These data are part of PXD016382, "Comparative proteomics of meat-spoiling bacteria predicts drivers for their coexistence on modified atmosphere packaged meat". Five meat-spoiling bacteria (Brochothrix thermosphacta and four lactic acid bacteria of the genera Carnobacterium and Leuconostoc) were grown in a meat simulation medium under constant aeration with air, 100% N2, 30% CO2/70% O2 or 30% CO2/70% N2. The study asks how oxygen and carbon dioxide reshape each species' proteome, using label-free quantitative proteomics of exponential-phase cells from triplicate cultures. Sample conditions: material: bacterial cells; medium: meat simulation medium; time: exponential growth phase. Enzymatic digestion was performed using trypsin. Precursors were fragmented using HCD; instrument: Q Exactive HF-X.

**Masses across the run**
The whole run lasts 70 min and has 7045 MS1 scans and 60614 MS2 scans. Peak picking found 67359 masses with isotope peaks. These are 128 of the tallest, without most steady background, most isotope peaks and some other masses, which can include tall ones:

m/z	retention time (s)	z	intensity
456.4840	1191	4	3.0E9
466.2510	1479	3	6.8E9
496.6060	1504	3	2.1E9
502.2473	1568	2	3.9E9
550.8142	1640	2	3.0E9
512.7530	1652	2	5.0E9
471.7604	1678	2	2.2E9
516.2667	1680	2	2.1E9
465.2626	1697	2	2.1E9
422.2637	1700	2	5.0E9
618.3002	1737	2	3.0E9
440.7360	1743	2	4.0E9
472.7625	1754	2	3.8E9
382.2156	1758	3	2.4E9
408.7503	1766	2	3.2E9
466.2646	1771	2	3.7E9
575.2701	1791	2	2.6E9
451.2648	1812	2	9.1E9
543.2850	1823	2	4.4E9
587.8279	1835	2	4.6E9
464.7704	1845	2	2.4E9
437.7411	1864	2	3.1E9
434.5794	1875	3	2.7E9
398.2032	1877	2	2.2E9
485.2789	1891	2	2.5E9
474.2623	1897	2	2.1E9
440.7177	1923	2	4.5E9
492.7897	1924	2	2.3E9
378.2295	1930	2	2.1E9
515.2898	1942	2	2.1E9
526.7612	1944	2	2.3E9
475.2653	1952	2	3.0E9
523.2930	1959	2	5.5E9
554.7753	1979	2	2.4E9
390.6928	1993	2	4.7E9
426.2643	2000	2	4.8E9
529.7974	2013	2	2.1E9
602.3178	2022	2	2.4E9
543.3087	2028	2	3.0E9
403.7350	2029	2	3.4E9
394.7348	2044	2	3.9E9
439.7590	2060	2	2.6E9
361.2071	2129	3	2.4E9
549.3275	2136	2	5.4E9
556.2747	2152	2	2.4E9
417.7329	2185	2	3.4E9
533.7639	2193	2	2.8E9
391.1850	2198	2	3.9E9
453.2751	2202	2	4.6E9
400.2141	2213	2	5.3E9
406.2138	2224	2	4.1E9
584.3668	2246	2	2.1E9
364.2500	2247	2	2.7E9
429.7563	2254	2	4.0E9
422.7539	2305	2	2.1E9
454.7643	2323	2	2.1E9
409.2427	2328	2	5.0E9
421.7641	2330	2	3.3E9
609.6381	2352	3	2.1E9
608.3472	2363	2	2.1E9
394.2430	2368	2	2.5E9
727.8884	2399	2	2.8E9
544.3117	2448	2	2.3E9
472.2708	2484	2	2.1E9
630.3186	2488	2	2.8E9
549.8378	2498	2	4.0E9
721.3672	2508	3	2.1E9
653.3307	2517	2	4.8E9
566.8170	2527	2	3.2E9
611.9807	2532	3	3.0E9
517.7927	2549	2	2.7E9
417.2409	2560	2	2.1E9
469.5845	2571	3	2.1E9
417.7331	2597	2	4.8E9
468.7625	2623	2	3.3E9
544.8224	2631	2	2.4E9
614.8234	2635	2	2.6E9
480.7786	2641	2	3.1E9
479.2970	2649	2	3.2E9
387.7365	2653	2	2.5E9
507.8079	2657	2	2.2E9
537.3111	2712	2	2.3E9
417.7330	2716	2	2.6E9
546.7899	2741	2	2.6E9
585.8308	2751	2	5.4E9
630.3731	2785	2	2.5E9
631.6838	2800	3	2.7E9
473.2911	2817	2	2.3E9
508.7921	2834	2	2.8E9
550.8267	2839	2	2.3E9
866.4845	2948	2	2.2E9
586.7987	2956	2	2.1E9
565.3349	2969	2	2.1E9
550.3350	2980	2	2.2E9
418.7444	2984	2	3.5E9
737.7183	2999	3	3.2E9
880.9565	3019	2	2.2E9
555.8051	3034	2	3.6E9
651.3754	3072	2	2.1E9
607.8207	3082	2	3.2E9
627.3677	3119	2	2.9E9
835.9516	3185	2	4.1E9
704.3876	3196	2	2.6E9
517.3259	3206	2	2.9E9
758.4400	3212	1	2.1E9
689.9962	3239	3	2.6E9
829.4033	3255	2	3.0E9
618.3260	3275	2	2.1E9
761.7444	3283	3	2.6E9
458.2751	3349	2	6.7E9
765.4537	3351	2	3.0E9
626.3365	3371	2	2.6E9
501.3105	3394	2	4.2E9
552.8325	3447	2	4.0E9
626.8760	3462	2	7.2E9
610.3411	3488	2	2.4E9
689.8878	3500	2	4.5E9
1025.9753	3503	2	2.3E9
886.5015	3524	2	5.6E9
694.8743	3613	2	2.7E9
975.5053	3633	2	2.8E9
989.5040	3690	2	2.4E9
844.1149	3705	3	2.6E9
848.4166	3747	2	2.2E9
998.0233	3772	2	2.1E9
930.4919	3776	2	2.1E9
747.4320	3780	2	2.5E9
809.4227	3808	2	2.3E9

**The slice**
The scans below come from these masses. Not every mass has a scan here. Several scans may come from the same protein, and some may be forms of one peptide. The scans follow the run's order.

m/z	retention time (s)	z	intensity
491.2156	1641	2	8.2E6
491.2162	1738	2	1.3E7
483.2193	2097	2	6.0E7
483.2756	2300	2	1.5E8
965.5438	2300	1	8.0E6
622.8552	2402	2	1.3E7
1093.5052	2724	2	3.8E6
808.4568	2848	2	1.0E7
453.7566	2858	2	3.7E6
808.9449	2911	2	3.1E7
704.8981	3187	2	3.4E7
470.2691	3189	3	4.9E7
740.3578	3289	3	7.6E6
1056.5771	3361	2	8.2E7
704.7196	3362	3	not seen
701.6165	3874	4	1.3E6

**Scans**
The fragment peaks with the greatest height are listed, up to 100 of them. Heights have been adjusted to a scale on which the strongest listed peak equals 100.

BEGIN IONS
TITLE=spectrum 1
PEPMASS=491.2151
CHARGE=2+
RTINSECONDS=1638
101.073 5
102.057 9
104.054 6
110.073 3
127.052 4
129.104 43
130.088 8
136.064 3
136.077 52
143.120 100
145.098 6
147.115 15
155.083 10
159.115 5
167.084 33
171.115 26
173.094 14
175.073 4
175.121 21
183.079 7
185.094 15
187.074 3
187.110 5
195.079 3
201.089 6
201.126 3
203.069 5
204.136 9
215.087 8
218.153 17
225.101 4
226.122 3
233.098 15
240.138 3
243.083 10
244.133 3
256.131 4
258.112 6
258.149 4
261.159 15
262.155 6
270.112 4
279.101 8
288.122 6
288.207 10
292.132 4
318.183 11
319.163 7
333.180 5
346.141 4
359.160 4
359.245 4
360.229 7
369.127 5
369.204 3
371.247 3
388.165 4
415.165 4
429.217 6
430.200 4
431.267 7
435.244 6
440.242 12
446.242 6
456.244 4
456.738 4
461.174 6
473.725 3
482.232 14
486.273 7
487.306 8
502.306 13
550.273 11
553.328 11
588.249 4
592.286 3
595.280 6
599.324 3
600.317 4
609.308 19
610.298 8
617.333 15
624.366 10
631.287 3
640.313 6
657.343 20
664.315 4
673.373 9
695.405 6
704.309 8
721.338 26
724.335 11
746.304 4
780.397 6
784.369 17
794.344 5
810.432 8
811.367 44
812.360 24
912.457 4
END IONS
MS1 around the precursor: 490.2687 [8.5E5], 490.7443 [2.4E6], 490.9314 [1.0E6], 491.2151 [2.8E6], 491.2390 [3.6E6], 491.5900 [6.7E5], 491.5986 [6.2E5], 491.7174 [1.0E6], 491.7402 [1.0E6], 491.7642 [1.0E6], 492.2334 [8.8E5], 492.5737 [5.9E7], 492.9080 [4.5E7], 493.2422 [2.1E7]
Peptide call: EMGNDM(+15.99)IR (90%)
Source protein: ABC transporter ATP-binding protein uup (C122C_1220, A0A9Q3SY30)
Annotated peaks: 721.338 is y(6), 175.121 is y(1), 657.343 is y(6)-CH4SO, 233.098 is a(2), 550.273 is y(4), 288.207 is y(2), 243.083 is b(2)-H2O, 102.057 is a(1), 704.309 is y(6)-NH3, 486.273 is y(4)-CH4SO, 435.244 is y(3), 104.054 is imm(M), 600.317 is y(5)-CH4SO, 664.315 is y(5), 371.247 is y(3)-CH4SO
Probably co-isolated: GLSDYQNGK, charge 2, m/z 491.24; its peaks: 147.115 is y(1), 171.115 is b(2), 204.136 is y(2), 258.149 is b(3), 318.183 is y(3), 446.242 is y(4), 609.308 is y(5), 724.335 is y(6), 811.367 is y(7)

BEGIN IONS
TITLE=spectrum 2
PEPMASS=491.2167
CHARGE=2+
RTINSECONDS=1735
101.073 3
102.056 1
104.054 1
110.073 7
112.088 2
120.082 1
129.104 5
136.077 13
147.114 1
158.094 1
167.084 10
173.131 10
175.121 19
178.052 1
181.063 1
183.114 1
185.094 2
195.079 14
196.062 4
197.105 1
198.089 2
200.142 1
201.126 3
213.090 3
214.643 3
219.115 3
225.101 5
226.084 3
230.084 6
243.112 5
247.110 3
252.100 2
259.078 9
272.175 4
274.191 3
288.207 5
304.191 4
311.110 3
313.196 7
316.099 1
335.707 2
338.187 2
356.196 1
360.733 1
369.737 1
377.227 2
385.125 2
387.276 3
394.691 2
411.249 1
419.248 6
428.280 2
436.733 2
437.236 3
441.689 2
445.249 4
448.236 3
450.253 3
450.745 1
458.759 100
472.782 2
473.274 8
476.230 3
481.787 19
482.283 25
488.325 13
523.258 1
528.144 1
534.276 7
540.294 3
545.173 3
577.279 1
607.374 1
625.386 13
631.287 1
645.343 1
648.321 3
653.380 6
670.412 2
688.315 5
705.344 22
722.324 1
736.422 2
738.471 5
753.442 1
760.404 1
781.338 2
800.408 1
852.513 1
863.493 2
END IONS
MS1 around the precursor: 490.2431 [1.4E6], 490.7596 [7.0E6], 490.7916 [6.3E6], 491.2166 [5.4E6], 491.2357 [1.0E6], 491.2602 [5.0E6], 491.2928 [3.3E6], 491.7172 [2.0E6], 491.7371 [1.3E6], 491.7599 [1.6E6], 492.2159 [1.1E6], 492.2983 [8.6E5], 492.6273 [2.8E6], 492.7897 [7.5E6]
Peptide call: EM(+15.99)GNDMIR (99%)
Source protein: ABC transporter ATP-binding protein uup (C122C_1220, A0A9Q3SY30)
Annotated peaks: 705.344 is y(6), 175.121 is y(1), 259.078 is b(2)-H2O, 534.276 is y(4), 419.248 is y(3), 288.207 is y(2), 688.315 is y(6)-NH3, 545.173 is b(5)-H2O, 213.090 is b(2)-CH4SO, 648.321 is y(5), 112.088 is imm(R-NH3), 102.056 is a(1), 316.099 is b(3)-H2O, 158.094 is y(1)-NH3, 104.054 is imm(M)
Probably co-isolated: QNIHTIVR, charge 2, m/z 490.79; its peaks: 243.112 is b(2), 274.191 is y(2), 356.196 is b(3), 387.276 is y(3), 488.325 is y(4), 625.386 is y(5), 738.471 is y(6), 852.513 is y(7)

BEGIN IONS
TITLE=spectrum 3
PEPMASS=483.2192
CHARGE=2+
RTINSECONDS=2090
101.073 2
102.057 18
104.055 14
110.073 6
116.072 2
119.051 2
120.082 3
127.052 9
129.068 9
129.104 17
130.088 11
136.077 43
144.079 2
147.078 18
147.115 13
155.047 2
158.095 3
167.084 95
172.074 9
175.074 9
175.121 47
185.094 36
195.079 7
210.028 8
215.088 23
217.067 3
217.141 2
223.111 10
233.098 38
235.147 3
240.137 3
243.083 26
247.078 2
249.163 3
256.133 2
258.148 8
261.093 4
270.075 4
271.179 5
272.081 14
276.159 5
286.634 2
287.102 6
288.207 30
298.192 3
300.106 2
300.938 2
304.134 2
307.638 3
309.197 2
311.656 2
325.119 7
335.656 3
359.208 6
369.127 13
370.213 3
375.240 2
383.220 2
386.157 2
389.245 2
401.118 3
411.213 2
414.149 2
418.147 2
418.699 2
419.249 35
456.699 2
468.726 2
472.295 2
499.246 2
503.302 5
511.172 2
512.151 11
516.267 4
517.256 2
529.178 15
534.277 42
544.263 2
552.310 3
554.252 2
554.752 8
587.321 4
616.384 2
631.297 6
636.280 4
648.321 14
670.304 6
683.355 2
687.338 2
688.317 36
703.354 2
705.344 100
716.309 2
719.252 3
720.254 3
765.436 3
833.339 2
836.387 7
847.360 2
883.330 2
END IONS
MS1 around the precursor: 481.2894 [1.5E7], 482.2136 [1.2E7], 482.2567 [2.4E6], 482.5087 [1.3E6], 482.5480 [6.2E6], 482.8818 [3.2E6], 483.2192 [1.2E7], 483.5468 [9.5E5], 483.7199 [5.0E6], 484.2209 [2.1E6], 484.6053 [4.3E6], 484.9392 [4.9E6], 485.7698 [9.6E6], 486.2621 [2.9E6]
Compared with scan 1, the neutral mass is about 15.99 Da lighter. The peaks in common include that scan's y(1) and y(2). Moved by the same mass: that scan's y(3) to 419.249, y(4) to 534.277, y(5) to 648.321, y(6) to 705.344.
Peptide call: EMGNDMIR (99%)
Source protein: ABC transporter ATP-binding protein uup (C122C_1220, A0A9Q3SY30)
Annotated peaks: 705.344 is y(6), 175.121 is y(1), 534.277 is y(4), 233.098 is a(2), 688.317 is y(6)-NH3, 419.249 is y(3), 288.207 is y(2), 243.083 is b(2)-H2O, 102.057 is a(1), 529.178 is b(5)-H2O, 104.055 is imm(M), 648.321 is y(5), 172.074 is int. GN, 836.387 is y(7), 631.297 is y(5)-NH3, 287.102 is int. GND, 271.179 is y(2)-NH3, 516.267 is y(4)-H2O, 261.093 is b(2), 158.095 is y(1)-NH3, 300.106 is b(3)-H2O, 687.338 is y(6)-H2O, 414.149 is b(4)-H2O, 418.147 is int. MGND, 517.256 is y(4)-NH3, 418.699 is y(7)(2+), 247.078 is int. DM, 144.079 is int. GN-CO

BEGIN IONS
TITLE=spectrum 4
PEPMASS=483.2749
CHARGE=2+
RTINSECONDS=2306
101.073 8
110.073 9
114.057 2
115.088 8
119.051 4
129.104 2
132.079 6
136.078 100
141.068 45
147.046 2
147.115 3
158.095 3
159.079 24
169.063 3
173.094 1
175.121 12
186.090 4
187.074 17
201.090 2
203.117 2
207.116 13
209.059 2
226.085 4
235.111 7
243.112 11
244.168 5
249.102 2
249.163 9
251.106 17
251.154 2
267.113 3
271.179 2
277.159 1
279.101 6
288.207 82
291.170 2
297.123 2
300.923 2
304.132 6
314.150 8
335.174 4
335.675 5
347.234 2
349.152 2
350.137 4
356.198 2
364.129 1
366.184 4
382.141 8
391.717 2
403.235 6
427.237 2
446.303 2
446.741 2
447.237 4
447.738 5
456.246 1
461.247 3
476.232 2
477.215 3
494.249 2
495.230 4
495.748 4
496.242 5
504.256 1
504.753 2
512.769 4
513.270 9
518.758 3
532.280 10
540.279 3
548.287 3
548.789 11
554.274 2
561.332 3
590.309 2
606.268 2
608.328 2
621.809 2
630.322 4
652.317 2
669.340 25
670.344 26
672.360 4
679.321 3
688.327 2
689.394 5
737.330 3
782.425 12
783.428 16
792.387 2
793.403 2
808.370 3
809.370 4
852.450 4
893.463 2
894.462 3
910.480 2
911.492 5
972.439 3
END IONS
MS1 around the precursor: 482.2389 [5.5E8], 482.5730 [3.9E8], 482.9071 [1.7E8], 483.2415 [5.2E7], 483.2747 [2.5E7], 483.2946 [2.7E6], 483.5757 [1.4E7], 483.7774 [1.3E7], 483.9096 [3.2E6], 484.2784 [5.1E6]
Peptide call: LYQDVSLK (99%)
Source protein: ABC transporter ATP-binding protein uup (C122C_1220, A0A9Q3SY30)
Annotated peaks: 136.078 is imm(Y), 249.163 is a(2), 101.073 is imm(Q), 689.394 is y(6), 672.360 is y(6)-NH3, 852.450 is y(7), 561.332 is y(5), 147.115 is y(1), 347.234 is y(3), 446.303 is y(4), 129.104 is y(1)-H2O, 277.159 is b(2)

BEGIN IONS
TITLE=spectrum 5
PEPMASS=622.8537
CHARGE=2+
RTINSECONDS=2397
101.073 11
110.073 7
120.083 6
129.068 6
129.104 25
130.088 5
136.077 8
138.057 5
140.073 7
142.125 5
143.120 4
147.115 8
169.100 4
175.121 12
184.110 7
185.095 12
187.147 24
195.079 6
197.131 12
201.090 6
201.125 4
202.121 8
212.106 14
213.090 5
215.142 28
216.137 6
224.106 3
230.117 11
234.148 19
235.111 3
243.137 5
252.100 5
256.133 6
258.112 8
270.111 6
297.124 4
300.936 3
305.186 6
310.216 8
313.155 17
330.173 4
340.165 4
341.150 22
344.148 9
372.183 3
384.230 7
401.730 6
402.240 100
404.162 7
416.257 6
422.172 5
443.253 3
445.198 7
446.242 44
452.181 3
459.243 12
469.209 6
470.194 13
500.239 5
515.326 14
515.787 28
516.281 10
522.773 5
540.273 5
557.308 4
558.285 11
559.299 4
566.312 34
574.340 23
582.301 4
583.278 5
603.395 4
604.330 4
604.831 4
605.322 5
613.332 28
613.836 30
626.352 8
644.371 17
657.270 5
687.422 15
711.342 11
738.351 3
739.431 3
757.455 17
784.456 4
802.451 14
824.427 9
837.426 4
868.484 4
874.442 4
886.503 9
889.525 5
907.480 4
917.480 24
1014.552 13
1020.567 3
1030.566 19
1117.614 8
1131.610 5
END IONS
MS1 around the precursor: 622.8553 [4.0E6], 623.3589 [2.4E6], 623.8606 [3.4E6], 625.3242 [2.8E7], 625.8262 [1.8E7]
Peptide call: ITLDDIKPSSR (99%)
Source protein: ABC transporter ATP-binding protein uup (C122C_1220, A0A9Q3SY30)
Annotated peaks: 446.242 is y(4), 566.312 is y(10)(2+), 515.787 is y(9)(2+), 215.142 is b(2), 187.147 is a(2), 917.480 is y(8), 574.340 is y(5), 1030.566 is y(9), 687.422 is y(6), 802.451 is y(7), 459.243 is y(8)(2+), 197.131 is b(2)-H2O, 175.121 is y(1), 558.285 is b(5), 344.148 is int. LDD, 310.216 is b(3)-H2O, 445.198 is int. TLDD, 401.730 is y(7)(2+), 540.273 is b(5)-H2O, 1131.610 is y(10), 557.308 is y(5)-NH3, 330.173 is int. TLD, 443.253 is b(4)

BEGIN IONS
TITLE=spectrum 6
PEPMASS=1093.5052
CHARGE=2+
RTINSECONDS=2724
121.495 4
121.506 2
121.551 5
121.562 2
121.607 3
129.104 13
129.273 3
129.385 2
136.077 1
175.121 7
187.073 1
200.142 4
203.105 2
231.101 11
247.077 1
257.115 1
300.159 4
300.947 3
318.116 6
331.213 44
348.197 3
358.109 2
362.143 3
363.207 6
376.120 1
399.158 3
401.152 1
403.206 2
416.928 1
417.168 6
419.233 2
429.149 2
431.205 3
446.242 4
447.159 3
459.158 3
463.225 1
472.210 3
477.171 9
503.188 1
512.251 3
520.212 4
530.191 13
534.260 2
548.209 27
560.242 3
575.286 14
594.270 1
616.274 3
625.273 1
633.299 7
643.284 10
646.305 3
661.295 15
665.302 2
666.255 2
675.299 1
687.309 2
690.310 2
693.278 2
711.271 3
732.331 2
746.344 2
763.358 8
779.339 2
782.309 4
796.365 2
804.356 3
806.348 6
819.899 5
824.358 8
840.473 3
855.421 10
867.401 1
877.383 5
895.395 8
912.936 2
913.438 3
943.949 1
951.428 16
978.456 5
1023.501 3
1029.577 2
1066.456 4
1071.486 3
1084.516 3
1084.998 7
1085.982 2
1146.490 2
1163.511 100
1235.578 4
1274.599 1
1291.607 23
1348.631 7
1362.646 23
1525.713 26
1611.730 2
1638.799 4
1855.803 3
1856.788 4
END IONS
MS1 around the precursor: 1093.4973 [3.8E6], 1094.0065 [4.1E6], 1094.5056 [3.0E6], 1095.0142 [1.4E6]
Peptide call: TEMDAIYAKPDFNDEDGVR (99%)
Source protein: ABC transporter ATP-binding protein uup (C122C_1220, A0A9Q3SY30)
Annotated peaks: 1163.511 is y(10), 331.213 is y(3), 548.209 is b(5), 1525.713 is y(13), 1291.607 is y(11), 1362.646 is y(12), 951.428 is y(8), 661.295 is b(6), 575.286 is y(5), 231.101 is b(2), 643.284 is b(6)-H2O, 855.421 is y(15)(2+), 477.171 is b(4), 824.358 is b(7), 763.358 is y(13)(2+), 895.395 is b(8), 1084.998 is p-NH3(2+), 175.121 is y(1), 633.299 is a(6), 318.116 is int. MDA, 363.207 is int. YAK, 978.456 is y(17)(2+), 819.899 is y(14)(2+), 877.383 is b(8)-H2O, 446.242 is y(4), 200.142 is int. AK, 1638.799 is y(14), 1066.456 is y(9), 520.212 is a(5), 300.159 is int. DAI, 1235.578 is b(11), 348.197 is int. AIY, 646.305 is y(11)(2+), 512.251 is b(9)(2+), 459.158 is b(4)-H2O, 362.143 is b(3), 913.438 is y(16)(2+) iso1, 1855.803 is b(16), 804.356 is y(7), 1023.501 is b(9), 447.159 is int. EMDA, 203.105 is a(2), 1611.730 is b(14), 419.233 is int. AIYA, 796.365 is a(7), 912.936 is y(16)(2+), 1146.490 is y(10)-NH3, 690.310 is y(6), 358.109 is int. EMD-H2O, 376.120 is int. EMD, 247.077 is int. MD, 463.225 is int. DAIY, 136.077 is imm(Y), 187.073 is int. DA, 867.401 is a(8)

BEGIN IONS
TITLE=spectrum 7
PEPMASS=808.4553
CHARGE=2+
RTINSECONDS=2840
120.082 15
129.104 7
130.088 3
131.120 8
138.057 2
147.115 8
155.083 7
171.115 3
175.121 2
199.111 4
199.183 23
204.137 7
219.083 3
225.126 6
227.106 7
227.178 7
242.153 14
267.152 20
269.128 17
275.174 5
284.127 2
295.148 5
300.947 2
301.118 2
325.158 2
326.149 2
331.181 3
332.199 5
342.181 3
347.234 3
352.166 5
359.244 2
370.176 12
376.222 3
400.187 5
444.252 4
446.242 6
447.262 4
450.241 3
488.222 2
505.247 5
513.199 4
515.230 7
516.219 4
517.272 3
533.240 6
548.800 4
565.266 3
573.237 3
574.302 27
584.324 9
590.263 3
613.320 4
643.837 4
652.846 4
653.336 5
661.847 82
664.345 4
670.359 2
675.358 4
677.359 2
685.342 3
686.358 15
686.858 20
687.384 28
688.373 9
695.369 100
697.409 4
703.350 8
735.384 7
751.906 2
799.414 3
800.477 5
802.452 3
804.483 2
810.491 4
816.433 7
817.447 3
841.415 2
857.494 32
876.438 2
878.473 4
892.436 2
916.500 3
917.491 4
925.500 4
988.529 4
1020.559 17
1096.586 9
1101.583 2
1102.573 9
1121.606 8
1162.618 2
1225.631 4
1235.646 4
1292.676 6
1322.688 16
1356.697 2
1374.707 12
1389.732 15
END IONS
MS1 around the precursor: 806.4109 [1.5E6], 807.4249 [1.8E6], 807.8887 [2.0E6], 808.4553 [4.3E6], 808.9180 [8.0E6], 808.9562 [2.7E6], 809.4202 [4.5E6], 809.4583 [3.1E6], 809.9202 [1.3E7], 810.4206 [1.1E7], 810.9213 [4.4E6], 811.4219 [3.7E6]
Peptide call: LIPGNTYGIIGANGAGK (99%)
Source protein: ABC transporter ATP-binding protein uup (C122C_1220, A0A9Q3SY30)
Annotated peaks: 695.369 is y(15)(2+), 857.494 is y(10), 687.384 is y(8), 574.302 is y(7), 199.183 is a(2), 686.858 is y(15)-NH3(2+), 269.128 is int. PGN, 1020.559 is y(11), 1389.732 is y(15), 686.358 is y(15)-H2O(2+), 242.153 is int. IGA, 370.176 is int. PGNT, 147.115 is y(1), 1121.606 is y(12), 204.137 is y(2), 816.433 is b(8), 227.178 is b(2), 155.083 is int. PG, 129.104 is y(1)-H2O, 1292.676 is y(14), 533.240 is int. PGNTY, 446.242 is y(5), 275.174 is y(3), 800.477 is y(9), 332.199 is y(4), 1235.646 is y(13), 799.414 is b(8)-NH3, 171.115 is int. GI, 590.263 is int. PGNTYG, 130.088 is y(1)-NH3, 670.359 is y(8)-NH3, 751.906 is y(16)(2+)
Probably co-isolated: FFPEGNDLIHATGAK, charge 2, m/z 808.92; its peaks: 295.148 is b(2), 376.222 is y(4), 447.262 is y(5), 584.324 is y(6), 697.409 is y(7), 810.491 is y(8), 1096.586 is y(11), 1225.631 is y(12), 1322.688 is y(13)

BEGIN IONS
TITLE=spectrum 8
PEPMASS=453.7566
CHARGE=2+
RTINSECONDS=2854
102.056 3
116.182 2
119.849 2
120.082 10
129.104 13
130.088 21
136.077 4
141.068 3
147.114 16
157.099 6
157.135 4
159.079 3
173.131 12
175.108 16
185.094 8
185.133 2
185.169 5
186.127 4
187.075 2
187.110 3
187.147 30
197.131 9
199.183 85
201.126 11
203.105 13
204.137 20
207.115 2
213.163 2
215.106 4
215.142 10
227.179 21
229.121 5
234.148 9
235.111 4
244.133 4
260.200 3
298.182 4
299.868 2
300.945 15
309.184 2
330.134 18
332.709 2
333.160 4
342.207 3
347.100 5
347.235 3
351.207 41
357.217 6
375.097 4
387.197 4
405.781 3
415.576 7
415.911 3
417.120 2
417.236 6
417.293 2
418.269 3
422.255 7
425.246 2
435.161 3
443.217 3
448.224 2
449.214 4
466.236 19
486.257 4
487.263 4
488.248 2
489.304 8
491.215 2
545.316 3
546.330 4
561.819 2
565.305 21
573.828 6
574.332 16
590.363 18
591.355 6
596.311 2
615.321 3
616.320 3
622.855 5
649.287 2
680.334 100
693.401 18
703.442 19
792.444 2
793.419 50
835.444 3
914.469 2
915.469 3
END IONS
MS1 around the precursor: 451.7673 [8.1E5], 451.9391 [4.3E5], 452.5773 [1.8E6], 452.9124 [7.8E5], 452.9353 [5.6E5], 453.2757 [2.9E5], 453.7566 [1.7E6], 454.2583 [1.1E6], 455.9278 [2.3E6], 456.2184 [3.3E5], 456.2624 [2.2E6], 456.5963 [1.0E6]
Peptide call: ILDVDFGK (99%)
Source protein: ABC transporter ATP-binding protein uup (C122C_1220, A0A9Q3SY30)
Annotated peaks: 680.334 is y(6), 199.183 is a(2), 793.419 is y(7), 351.207 is y(3), 130.088 is y(1)-NH3, 227.179 is b(2), 565.305 is y(5), 204.137 is y(2), 466.236 is y(4), 330.134 is int. DVD, 147.114 is y(1), 129.104 is y(1)-H2O, 201.126 is int. LD-CO, 120.082 is imm(F), 229.121 is int. LD, 215.106 is int. DV, 449.214 is y(4)-NH3, 186.127 is y(2)-H2O, 342.207 is b(3), 187.110 is y(2)-NH3, 443.217 is int. LDVD, 448.224 is y(4)-H2O

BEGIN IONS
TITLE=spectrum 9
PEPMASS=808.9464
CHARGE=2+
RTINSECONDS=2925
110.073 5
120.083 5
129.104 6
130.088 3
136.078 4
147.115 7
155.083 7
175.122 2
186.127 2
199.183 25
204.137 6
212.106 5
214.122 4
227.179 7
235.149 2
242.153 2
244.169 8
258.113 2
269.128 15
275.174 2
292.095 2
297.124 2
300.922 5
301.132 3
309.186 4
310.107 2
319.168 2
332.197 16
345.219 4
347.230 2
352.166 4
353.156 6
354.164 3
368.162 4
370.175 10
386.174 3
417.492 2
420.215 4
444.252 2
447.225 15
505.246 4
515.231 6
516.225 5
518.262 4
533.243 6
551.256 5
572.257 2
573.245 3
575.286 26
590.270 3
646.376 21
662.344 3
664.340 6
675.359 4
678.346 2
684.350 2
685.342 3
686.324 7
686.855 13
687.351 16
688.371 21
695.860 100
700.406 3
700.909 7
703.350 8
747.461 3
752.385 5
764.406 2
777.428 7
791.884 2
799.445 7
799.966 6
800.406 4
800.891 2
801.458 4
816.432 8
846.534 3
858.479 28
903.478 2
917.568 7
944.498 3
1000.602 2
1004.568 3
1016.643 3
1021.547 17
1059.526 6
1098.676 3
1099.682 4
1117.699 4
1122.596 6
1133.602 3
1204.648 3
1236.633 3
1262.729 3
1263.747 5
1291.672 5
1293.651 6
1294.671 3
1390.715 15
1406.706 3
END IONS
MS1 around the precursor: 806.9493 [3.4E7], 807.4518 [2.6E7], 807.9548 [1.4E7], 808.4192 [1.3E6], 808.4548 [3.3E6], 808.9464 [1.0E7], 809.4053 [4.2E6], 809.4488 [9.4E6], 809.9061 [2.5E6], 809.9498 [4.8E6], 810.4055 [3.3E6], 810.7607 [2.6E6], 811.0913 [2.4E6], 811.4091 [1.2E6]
Relative to scan 7, the neutral mass is about 0.98 Da heavier. The peaks in common include that scan's b(2), b(8), y(1), y(2), y(3) and y(4). Moved by the same mass: that scan's y(5) to 447.225, y(7) to 575.286, y(8) to 688.371, y(9) to 801.458, y(10) to 858.479.
Peptide call: LIPGNTYGIIGAN(+0.98)GAGK (99%)
Source protein: ABC transporter ATP-binding protein uup (C122C_1220, A0A9Q3SY30)
Annotated peaks: 695.860 is y(15)(2+), 858.479 is y(10), 575.286 is y(7), 199.183 is a(2), 688.371 is y(8), 1021.547 is y(11), 332.197 is y(4), 687.351 is y(15)-NH3(2+), 269.128 is int. PGN, 447.225 is y(5), 1390.715 is y(15), 686.855 is y(15)-H2O(2+), 370.175 is int. PGNT, 816.432 is b(8), 147.115 is y(1), 227.179 is b(2), 155.083 is int. PG, 129.104 is y(1)-H2O, 1122.596 is y(12), 1293.651 is y(14), 533.243 is int. PGNTY, 204.137 is y(2), 518.262 is y(6), 136.078 is imm(Y), 801.458 is y(9), 130.088 is y(1)-NH3, 1236.633 is y(13), 275.174 is y(3), 186.127 is y(2)-H2O, 242.153 is int. IGA

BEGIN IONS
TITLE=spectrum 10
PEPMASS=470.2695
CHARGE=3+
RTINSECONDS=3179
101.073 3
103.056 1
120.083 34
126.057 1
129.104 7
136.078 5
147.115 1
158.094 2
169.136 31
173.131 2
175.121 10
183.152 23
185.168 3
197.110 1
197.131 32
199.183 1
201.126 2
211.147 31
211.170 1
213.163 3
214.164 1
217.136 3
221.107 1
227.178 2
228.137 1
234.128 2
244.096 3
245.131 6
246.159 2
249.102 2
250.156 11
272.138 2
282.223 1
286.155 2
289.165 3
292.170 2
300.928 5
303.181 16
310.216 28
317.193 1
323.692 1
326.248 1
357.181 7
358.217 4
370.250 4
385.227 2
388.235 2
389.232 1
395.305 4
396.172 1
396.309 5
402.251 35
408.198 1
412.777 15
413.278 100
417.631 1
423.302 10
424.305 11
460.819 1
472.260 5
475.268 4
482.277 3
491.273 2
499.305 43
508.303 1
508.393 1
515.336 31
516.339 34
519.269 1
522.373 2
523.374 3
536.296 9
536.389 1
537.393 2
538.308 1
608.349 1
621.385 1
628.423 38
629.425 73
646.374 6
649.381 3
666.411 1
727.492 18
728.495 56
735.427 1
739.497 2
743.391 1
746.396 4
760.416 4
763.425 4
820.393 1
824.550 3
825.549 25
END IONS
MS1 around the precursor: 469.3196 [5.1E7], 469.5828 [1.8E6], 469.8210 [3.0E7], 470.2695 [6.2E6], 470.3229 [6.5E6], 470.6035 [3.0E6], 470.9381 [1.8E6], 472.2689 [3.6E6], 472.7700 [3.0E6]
Peptide call: KYPFINFPLNR (99%)
Source protein: ABC transporter ATP-binding protein uup (C122C_1220, A0A9Q3SY30)
Annotated peaks: 499.305 is y(4), 402.251 is y(3), 120.083 is imm(F), 250.156 is y(4)(2+), 175.121 is y(1), 536.296 is b(4), 646.374 is y(5), 136.078 is imm(Y), 472.260 is int. PFIN, 760.416 is y(6), 763.425 is b(6), 746.396 is b(6)-NH3, 358.217 is int. PFI, 649.381 is b(5), 482.277 is y(4)-NH3, 289.165 is y(2), 158.094 is y(1)-NH3, 385.227 is y(3)-NH3, 272.138 is y(2)-NH3, 292.170 is b(2), 743.391 is y(6)-NH3, 621.385 is a(5), 735.427 is a(6), 519.269 is b(4)-NH3, 408.198 is int. YPF, 323.692 is y(5)(2+), 508.303 is a(4)
Probably co-isolated: LPVLLVGAR, charge 2, m/z 469.32; its peaks: 211.147 is b(2), 246.159 is y(2), 303.181 is y(3), 310.216 is b(3), 423.302 is b(4), 515.336 is y(5), 536.389 is b(5), 628.423 is y(6), 727.492 is y(7), 824.550 is y(8)

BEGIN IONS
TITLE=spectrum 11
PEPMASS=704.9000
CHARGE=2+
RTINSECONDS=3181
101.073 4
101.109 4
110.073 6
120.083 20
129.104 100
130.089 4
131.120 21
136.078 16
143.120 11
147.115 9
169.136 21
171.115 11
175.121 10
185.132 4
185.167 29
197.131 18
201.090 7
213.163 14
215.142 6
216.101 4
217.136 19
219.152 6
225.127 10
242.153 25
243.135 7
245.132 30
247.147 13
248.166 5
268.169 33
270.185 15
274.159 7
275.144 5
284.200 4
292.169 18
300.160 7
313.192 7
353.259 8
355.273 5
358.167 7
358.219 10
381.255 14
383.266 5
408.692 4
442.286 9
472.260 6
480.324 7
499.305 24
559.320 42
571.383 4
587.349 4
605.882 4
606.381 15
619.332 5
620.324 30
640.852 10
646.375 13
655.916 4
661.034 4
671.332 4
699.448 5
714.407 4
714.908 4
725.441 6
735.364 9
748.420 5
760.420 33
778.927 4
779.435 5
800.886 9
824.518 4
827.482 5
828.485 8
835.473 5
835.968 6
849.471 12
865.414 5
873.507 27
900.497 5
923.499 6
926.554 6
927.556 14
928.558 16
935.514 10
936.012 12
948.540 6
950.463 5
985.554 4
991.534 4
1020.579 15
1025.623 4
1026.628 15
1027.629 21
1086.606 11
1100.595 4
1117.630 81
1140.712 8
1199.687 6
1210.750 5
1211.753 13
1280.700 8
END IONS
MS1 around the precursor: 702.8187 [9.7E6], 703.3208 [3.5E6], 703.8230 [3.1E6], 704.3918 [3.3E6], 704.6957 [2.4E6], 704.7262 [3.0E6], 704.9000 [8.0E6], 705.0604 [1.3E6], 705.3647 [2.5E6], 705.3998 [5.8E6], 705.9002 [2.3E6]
Same neutral mass as scan 10, at another charge and at about the same time. Recurring here: that scan's b(2), y(1), y(4), y(5) and y(6).
Peptide call: KYPFINFPLNR (99%)
Source protein: ABC transporter ATP-binding protein uup (C122C_1220, A0A9Q3SY30)
Annotated peaks: 1117.630 is y(9), 559.320 is y(9)(2+), 760.420 is y(6), 873.507 is y(7), 499.305 is y(4), 120.083 is imm(F), 292.169 is b(2), 136.078 is imm(Y), 1020.579 is y(8), 646.375 is y(5), 175.121 is y(1), 358.219 is int. PFI, 640.852 is y(10)(2+), 1280.700 is y(10), 274.159 is b(2)-H2O, 472.260 is int. PFIN, 619.332 is int. PFINF, 275.144 is b(2)-NH3, 1100.595 is y(9)-NH3, 101.109 is a(1)
Probably co-isolated: LQAELEDLITNQRPEITK, charge 3, m/z 704.39; its peaks: 147.115 is y(1), 242.153 is b(2), 248.166 is y(2), 313.192 is b(3), 587.349 is y(5), 985.554 is y(8), 1086.606 is y(9), 1199.687 is y(10)

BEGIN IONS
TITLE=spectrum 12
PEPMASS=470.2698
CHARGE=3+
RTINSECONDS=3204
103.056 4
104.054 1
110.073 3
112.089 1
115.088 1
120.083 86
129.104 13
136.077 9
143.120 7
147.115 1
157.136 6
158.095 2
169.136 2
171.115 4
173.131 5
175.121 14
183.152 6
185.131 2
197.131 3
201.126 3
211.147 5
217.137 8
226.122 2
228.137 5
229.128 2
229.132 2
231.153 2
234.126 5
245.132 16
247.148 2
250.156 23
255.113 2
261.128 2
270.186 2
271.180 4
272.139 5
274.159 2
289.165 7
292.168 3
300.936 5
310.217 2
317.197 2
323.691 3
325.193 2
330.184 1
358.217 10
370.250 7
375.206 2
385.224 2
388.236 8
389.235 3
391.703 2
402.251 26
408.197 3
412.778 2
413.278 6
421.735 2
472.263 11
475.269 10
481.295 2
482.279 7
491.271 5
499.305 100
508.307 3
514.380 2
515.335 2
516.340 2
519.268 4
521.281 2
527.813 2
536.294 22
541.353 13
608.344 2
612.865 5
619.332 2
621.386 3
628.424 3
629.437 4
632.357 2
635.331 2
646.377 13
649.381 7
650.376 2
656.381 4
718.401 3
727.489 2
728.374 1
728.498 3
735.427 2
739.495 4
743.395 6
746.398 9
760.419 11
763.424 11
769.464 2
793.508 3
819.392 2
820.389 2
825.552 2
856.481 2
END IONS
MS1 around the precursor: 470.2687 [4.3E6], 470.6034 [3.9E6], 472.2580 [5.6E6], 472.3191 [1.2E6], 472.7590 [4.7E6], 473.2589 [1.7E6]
Same precursor as scan 10 and at about the same time. Recurring here: scan 10's y(1), y(2), y(3), y(4), y(4)(2+), y(5), y(5)(2+) and y(6).
Peptide call: KYPFINFPLNR (99%)
Source protein: ABC transporter ATP-binding protein uup (C122C_1220, A0A9Q3SY30)
Annotated peaks: 499.305 is y(4), 120.083 is imm(F), 402.251 is y(3), 250.156 is y(4)(2+), 536.294 is b(4), 245.132 is int. PF, 175.121 is y(1), 646.377 is y(5), 763.424 is b(6), 760.419 is y(6), 472.263 is int. PFIN, 358.217 is int. PFI, 746.398 is b(6)-NH3, 136.077 is imm(Y), 217.137 is int. PF-CO, 482.279 is y(4)-NH3, 289.165 is y(2), 649.381 is b(5), 743.395 is y(6)-NH3, 272.139 is y(2)-NH3, 228.137 is int. IN, 519.268 is b(4)-NH3, 292.168 is b(2), 323.691 is y(5)(2+), 621.386 is a(5), 408.197 is int. YPF, 325.193 is b(5)(2+), 158.095 is y(1)-NH3, 385.224 is y(3)-NH3, 632.357 is b(5)-NH3, 735.427 is a(6), 481.295 is y(4)-H2O, 274.159 is b(2)-H2O, 856.481 is y(7)-NH3, 261.128 is int. YP, 619.332 is int. PFINF, 521.281 is int. YPFI, 375.206 is int. FIN, 112.089 is imm(R-NH3)
Probably co-isolated: LPVLLVGAR, charge 2, m/z 469.32; its peaks: 211.147 is b(2), 310.217 is b(3), 515.335 is y(5), 628.424 is y(6), 727.489 is y(7)

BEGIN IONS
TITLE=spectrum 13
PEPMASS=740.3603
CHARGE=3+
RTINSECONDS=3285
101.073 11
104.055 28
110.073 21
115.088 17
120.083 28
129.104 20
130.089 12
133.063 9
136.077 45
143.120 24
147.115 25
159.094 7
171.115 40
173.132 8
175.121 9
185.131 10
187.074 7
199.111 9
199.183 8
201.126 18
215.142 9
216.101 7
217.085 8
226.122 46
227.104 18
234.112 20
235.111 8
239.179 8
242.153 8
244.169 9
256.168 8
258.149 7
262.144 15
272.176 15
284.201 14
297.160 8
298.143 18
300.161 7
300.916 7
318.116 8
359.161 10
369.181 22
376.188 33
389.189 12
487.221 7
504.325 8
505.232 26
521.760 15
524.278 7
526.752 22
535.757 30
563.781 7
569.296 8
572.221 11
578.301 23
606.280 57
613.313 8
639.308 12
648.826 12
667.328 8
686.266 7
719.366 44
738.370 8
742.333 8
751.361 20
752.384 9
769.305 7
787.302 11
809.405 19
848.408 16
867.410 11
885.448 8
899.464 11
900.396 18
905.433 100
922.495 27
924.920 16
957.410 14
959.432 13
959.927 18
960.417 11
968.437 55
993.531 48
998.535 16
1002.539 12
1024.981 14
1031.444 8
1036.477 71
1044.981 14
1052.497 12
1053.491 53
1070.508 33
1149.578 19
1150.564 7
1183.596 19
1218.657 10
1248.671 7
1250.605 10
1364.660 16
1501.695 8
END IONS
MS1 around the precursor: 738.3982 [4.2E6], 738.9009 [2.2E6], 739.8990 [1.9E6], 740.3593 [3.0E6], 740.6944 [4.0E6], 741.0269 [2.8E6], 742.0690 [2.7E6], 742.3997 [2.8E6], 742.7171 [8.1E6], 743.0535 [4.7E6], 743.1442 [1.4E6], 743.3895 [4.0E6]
Peptide call: LGISDTMHNTLMGELTENDK (99%)
Source protein: ABC transporter ATP-binding protein uup (C122C_1220, A0A9Q3SY30)
Annotated peaks: 905.433 is y(8), 1036.477 is y(9), 606.280 is y(5), 968.437 is y(17)(2+), 1053.491 is y(19)(2+), 719.366 is y(6), 171.115 is b(2), 376.188 is y(3), 1070.508 is b(10), 535.757 is b(10)(2+), 104.055 is imm(M), 505.232 is y(4), 147.115 is y(1), 143.120 is a(2), 526.752 is b(10)-H2O(2+), 110.073 is imm(H), 751.361 is y(13)(2+), 129.104 is y(1)-H2O, 1183.596 is b(11), 201.126 is int. IS, 959.927 is y(17)-NH3(2+), 924.920 is y(16)(2+), 1364.660 is y(12), 848.408 is y(7), 262.144 is y(2), 1024.981 is y(18)(2+), 1044.981 is y(19)-NH3(2+), 284.201 is b(3), 959.432 is y(17)-H2O(2+), 1052.497 is b(10)-H2O, 130.089 is y(1)-NH3, 867.410 is y(15)(2+), 359.161 is y(3)-NH3, 1250.605 is y(11), 215.142 is int. TL, 217.085 is int. DT, 173.132 is int. IS-CO, 569.296 is b(6)-H2O, 318.116 is int. MGE, 487.221 is y(4)-H2O, 300.161 is int. GEL, 187.074 is int. GE, 258.149 is int. GIS, 216.101 is int. NT

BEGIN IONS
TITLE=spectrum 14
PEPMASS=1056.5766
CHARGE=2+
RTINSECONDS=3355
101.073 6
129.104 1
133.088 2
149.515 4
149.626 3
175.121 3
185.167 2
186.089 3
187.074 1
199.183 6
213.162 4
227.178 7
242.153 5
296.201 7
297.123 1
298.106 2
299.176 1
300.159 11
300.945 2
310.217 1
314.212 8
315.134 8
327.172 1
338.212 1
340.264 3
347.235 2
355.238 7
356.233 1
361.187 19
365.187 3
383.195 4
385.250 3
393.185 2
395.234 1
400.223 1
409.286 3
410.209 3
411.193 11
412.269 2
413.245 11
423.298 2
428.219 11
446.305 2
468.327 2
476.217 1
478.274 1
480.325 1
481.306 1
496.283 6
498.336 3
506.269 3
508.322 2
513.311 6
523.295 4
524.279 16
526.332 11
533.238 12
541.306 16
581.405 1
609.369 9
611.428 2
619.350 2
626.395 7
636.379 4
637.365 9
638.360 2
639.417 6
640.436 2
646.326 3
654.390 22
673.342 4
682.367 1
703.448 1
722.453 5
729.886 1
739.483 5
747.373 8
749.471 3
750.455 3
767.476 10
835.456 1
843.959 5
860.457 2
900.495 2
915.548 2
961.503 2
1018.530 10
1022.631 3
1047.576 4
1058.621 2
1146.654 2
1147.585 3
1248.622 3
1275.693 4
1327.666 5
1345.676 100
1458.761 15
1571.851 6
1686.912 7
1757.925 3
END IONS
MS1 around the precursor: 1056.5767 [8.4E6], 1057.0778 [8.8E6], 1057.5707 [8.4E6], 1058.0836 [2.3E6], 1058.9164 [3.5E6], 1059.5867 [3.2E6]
Peptide call: LLQGELLPTEGTITIGDGER (99%)
Source protein: ABC transporter ATP-binding protein uup (C122C_1220, A0A9Q3SY30)
Annotated peaks: 1345.676 is y(13), 654.390 is b(6), 361.187 is y(3), 524.279 is b(5)-NH3, 541.306 is b(5), 1458.761 is y(14), 533.238 is y(5), 413.245 is int. GELL, 428.219 is int. LQGE, 300.159 is int. GEL, 767.476 is b(7), 1018.530 is y(10), 637.365 is b(6)-NH3, 747.373 is y(7), 315.134 is int. QGE, 626.395 is a(6), 355.238 is b(3), 227.178 is b(2), 101.073 is imm(Q), 1571.851 is y(15), 199.183 is a(2), 513.311 is a(5), 739.483 is a(7), 1327.666 is y(13)-H2O, 242.153 is int. LQ, 523.295 is b(5)-H2O, 1047.576 is p-H2O(2+), 636.379 is b(6)-H2O, 673.342 is y(13)(2+), 749.471 is b(7)-H2O, 1757.925 is y(17), 175.121 is y(1), 385.250 is int. ITIG, 1248.622 is y(12), 646.326 is y(6), 750.455 is b(7)-NH3, 186.089 is int. QG, 860.457 is y(8), 961.503 is y(9), 299.176 is int. LQG, 297.123 is int. QGE-H2O, 187.074 is int. GE, 729.886 is y(14)(2+), 395.234 is b(4)-NH3, 476.217 is y(4), 338.212 is b(3)-NH3

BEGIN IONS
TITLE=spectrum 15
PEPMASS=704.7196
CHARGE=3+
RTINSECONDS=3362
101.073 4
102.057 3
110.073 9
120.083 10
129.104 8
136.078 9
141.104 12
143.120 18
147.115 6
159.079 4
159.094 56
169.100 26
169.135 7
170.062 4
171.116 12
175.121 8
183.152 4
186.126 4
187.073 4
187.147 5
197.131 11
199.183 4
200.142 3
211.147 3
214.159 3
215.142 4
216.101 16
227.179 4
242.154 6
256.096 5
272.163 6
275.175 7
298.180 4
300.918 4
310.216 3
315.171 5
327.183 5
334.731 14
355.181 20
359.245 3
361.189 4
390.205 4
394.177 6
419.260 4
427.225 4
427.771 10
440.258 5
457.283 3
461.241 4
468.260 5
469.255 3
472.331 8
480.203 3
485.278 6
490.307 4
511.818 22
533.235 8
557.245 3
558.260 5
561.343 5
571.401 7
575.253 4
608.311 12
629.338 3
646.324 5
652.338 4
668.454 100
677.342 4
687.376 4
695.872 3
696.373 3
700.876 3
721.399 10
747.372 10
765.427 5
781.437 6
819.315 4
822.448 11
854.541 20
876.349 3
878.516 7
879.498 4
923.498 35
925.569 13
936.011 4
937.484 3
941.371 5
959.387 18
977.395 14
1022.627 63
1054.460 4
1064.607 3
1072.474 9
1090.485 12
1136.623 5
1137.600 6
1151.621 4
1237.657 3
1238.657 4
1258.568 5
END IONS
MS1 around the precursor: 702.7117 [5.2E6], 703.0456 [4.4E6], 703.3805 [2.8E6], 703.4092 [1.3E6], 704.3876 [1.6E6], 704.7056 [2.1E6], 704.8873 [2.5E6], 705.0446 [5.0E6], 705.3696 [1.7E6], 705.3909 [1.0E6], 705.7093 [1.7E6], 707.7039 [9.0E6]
Same neutral mass as scan 14, in a different charge state and at about the same time. Recurring here: that scan's b(2), y(1), y(3), y(5), y(6) and y(7).
Peptide call: LLQGELLPTEGTITIGDGER (90%)
Source protein: ABC transporter ATP-binding protein uup (C122C_1220, A0A9Q3SY30)
Annotated peaks: 747.372 is y(7), 175.121 is y(1), 533.235 is y(5), 646.324 is y(6), 199.183 is a(2), 361.189 is y(3), 101.073 is imm(Q), 227.179 is b(2), 102.057 is imm(E)
Probably co-isolated: GITNVTTIFADGAK, charge 2, m/z 704.39; its peaks: 147.115 is y(1), 171.116 is b(2), 272.163 is b(3), 275.175 is y(3), 390.205 is y(4), 461.241 is y(5), 485.278 is b(5), 608.311 is y(6), 687.376 is b(7), 721.399 is y(7), 822.448 is y(8), 923.498 is y(9), 1237.657 is y(12)

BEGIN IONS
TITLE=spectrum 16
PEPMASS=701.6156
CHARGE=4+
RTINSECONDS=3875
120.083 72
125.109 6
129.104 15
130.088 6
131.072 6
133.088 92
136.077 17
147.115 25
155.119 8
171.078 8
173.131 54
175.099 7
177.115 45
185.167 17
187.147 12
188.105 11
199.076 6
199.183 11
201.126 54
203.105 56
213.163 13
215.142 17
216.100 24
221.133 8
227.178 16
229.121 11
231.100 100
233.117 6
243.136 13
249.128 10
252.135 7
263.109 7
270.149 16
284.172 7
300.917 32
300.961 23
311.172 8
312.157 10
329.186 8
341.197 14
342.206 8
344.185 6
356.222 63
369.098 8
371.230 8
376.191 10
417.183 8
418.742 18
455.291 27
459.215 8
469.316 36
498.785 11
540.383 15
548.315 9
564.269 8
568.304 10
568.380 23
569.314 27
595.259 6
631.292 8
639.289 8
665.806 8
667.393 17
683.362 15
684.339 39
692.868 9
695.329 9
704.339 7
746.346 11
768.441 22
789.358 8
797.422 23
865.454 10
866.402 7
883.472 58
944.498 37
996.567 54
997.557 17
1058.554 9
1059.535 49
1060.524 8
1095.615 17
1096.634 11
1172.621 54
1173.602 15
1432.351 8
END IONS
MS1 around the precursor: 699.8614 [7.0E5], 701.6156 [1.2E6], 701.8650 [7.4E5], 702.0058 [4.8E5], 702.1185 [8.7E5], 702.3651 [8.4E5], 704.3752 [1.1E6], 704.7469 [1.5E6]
Peptide call: LSSLQQDHFAFDAFTVLDTVVQGHK (90%)
Source protein: ABC transporter ATP-binding protein uup (C122C_1220, A0A9Q3SY30)
Annotated peaks: 120.083 is imm(F), 883.472 is y(8), 201.126 is b(2), 996.567 is y(9), 173.131 is a(2), 147.115 is y(1), 768.441 is y(7), 667.393 is y(6), 1095.615 is y(10), 270.149 is b(3)-H2O, 129.104 is y(1)-H2O, 341.197 is y(3), 498.785 is y(9)(2+), 865.454 is y(8)-H2O, 548.315 is y(10)(2+), 695.329 is b(12)(2+), 1060.524 is b(19)-NH3(2+), 564.269 is b(10)(2+), 329.186 is int. SLQ, 311.172 is int. SLQ-H2O, 284.172 is y(2), 130.088 is y(1)-NH3

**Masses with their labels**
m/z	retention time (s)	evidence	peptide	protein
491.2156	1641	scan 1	EMGNDM(+15.99)IR	ABC transporter ATP-binding protein uup (A0A9Q3SY30)
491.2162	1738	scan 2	EM(+15.99)GNDMIR	ABC transporter ATP-binding protein uup (A0A9Q3SY30)
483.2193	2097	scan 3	EMGNDMIR	ABC transporter ATP-binding protein uup (A0A9Q3SY30)
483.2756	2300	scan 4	LYQDVSLK	ABC transporter ATP-binding protein uup (A0A9Q3SY30)
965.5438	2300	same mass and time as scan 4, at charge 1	LYQDVSLK	ABC transporter ATP-binding protein uup (A0A9Q3SY30)
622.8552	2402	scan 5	ITLDDIKPSSR	ABC transporter ATP-binding protein uup (A0A9Q3SY30)
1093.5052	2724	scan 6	TEMDAIYAKPDFNDEDGVR	ABC transporter ATP-binding protein uup (A0A9Q3SY30)
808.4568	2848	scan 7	LIPGNTYGIIGANGAGK	ABC transporter ATP-binding protein uup (A0A9Q3SY30)
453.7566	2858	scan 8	ILDVDFGK	ABC transporter ATP-binding protein uup (A0A9Q3SY30)
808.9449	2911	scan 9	LIPGNTYGIIGAN(+0.98)GAGK	ABC transporter ATP-binding protein uup (A0A9Q3SY30)
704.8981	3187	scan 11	KYPFINFPLNR	ABC transporter ATP-binding protein uup (A0A9Q3SY30)
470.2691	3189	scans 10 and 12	KYPFINFPLNR	ABC transporter ATP-binding protein uup (A0A9Q3SY30)
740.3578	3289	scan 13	LGISDTMHNTLMGELTENDK	ABC transporter ATP-binding protein uup (A0A9Q3SY30)
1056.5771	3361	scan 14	LLQGELLPTEGTITIGDGER	ABC transporter ATP-binding protein uup (A0A9Q3SY30)
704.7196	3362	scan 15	LLQGELLPTEGTITIGDGER	ABC transporter ATP-binding protein uup (A0A9Q3SY30)
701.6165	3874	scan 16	LSSLQQDHFAFDAFTVLDTVVQGHK	ABC transporter ATP-binding protein uup (A0A9Q3SY30)

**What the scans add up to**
- Scans 1, 2, 3, 4, 5, 6, 7, 8, 9, 10, 11, 12, 13, 14, 15 and 16: 10 peptides of ABC transporter ATP-binding protein uup (C122C_1220, A0A9Q3SY30). These scans cover residues 16-40, 46-90, 97-115, 142-161, 222-229 and 292-321 of its 540 residues.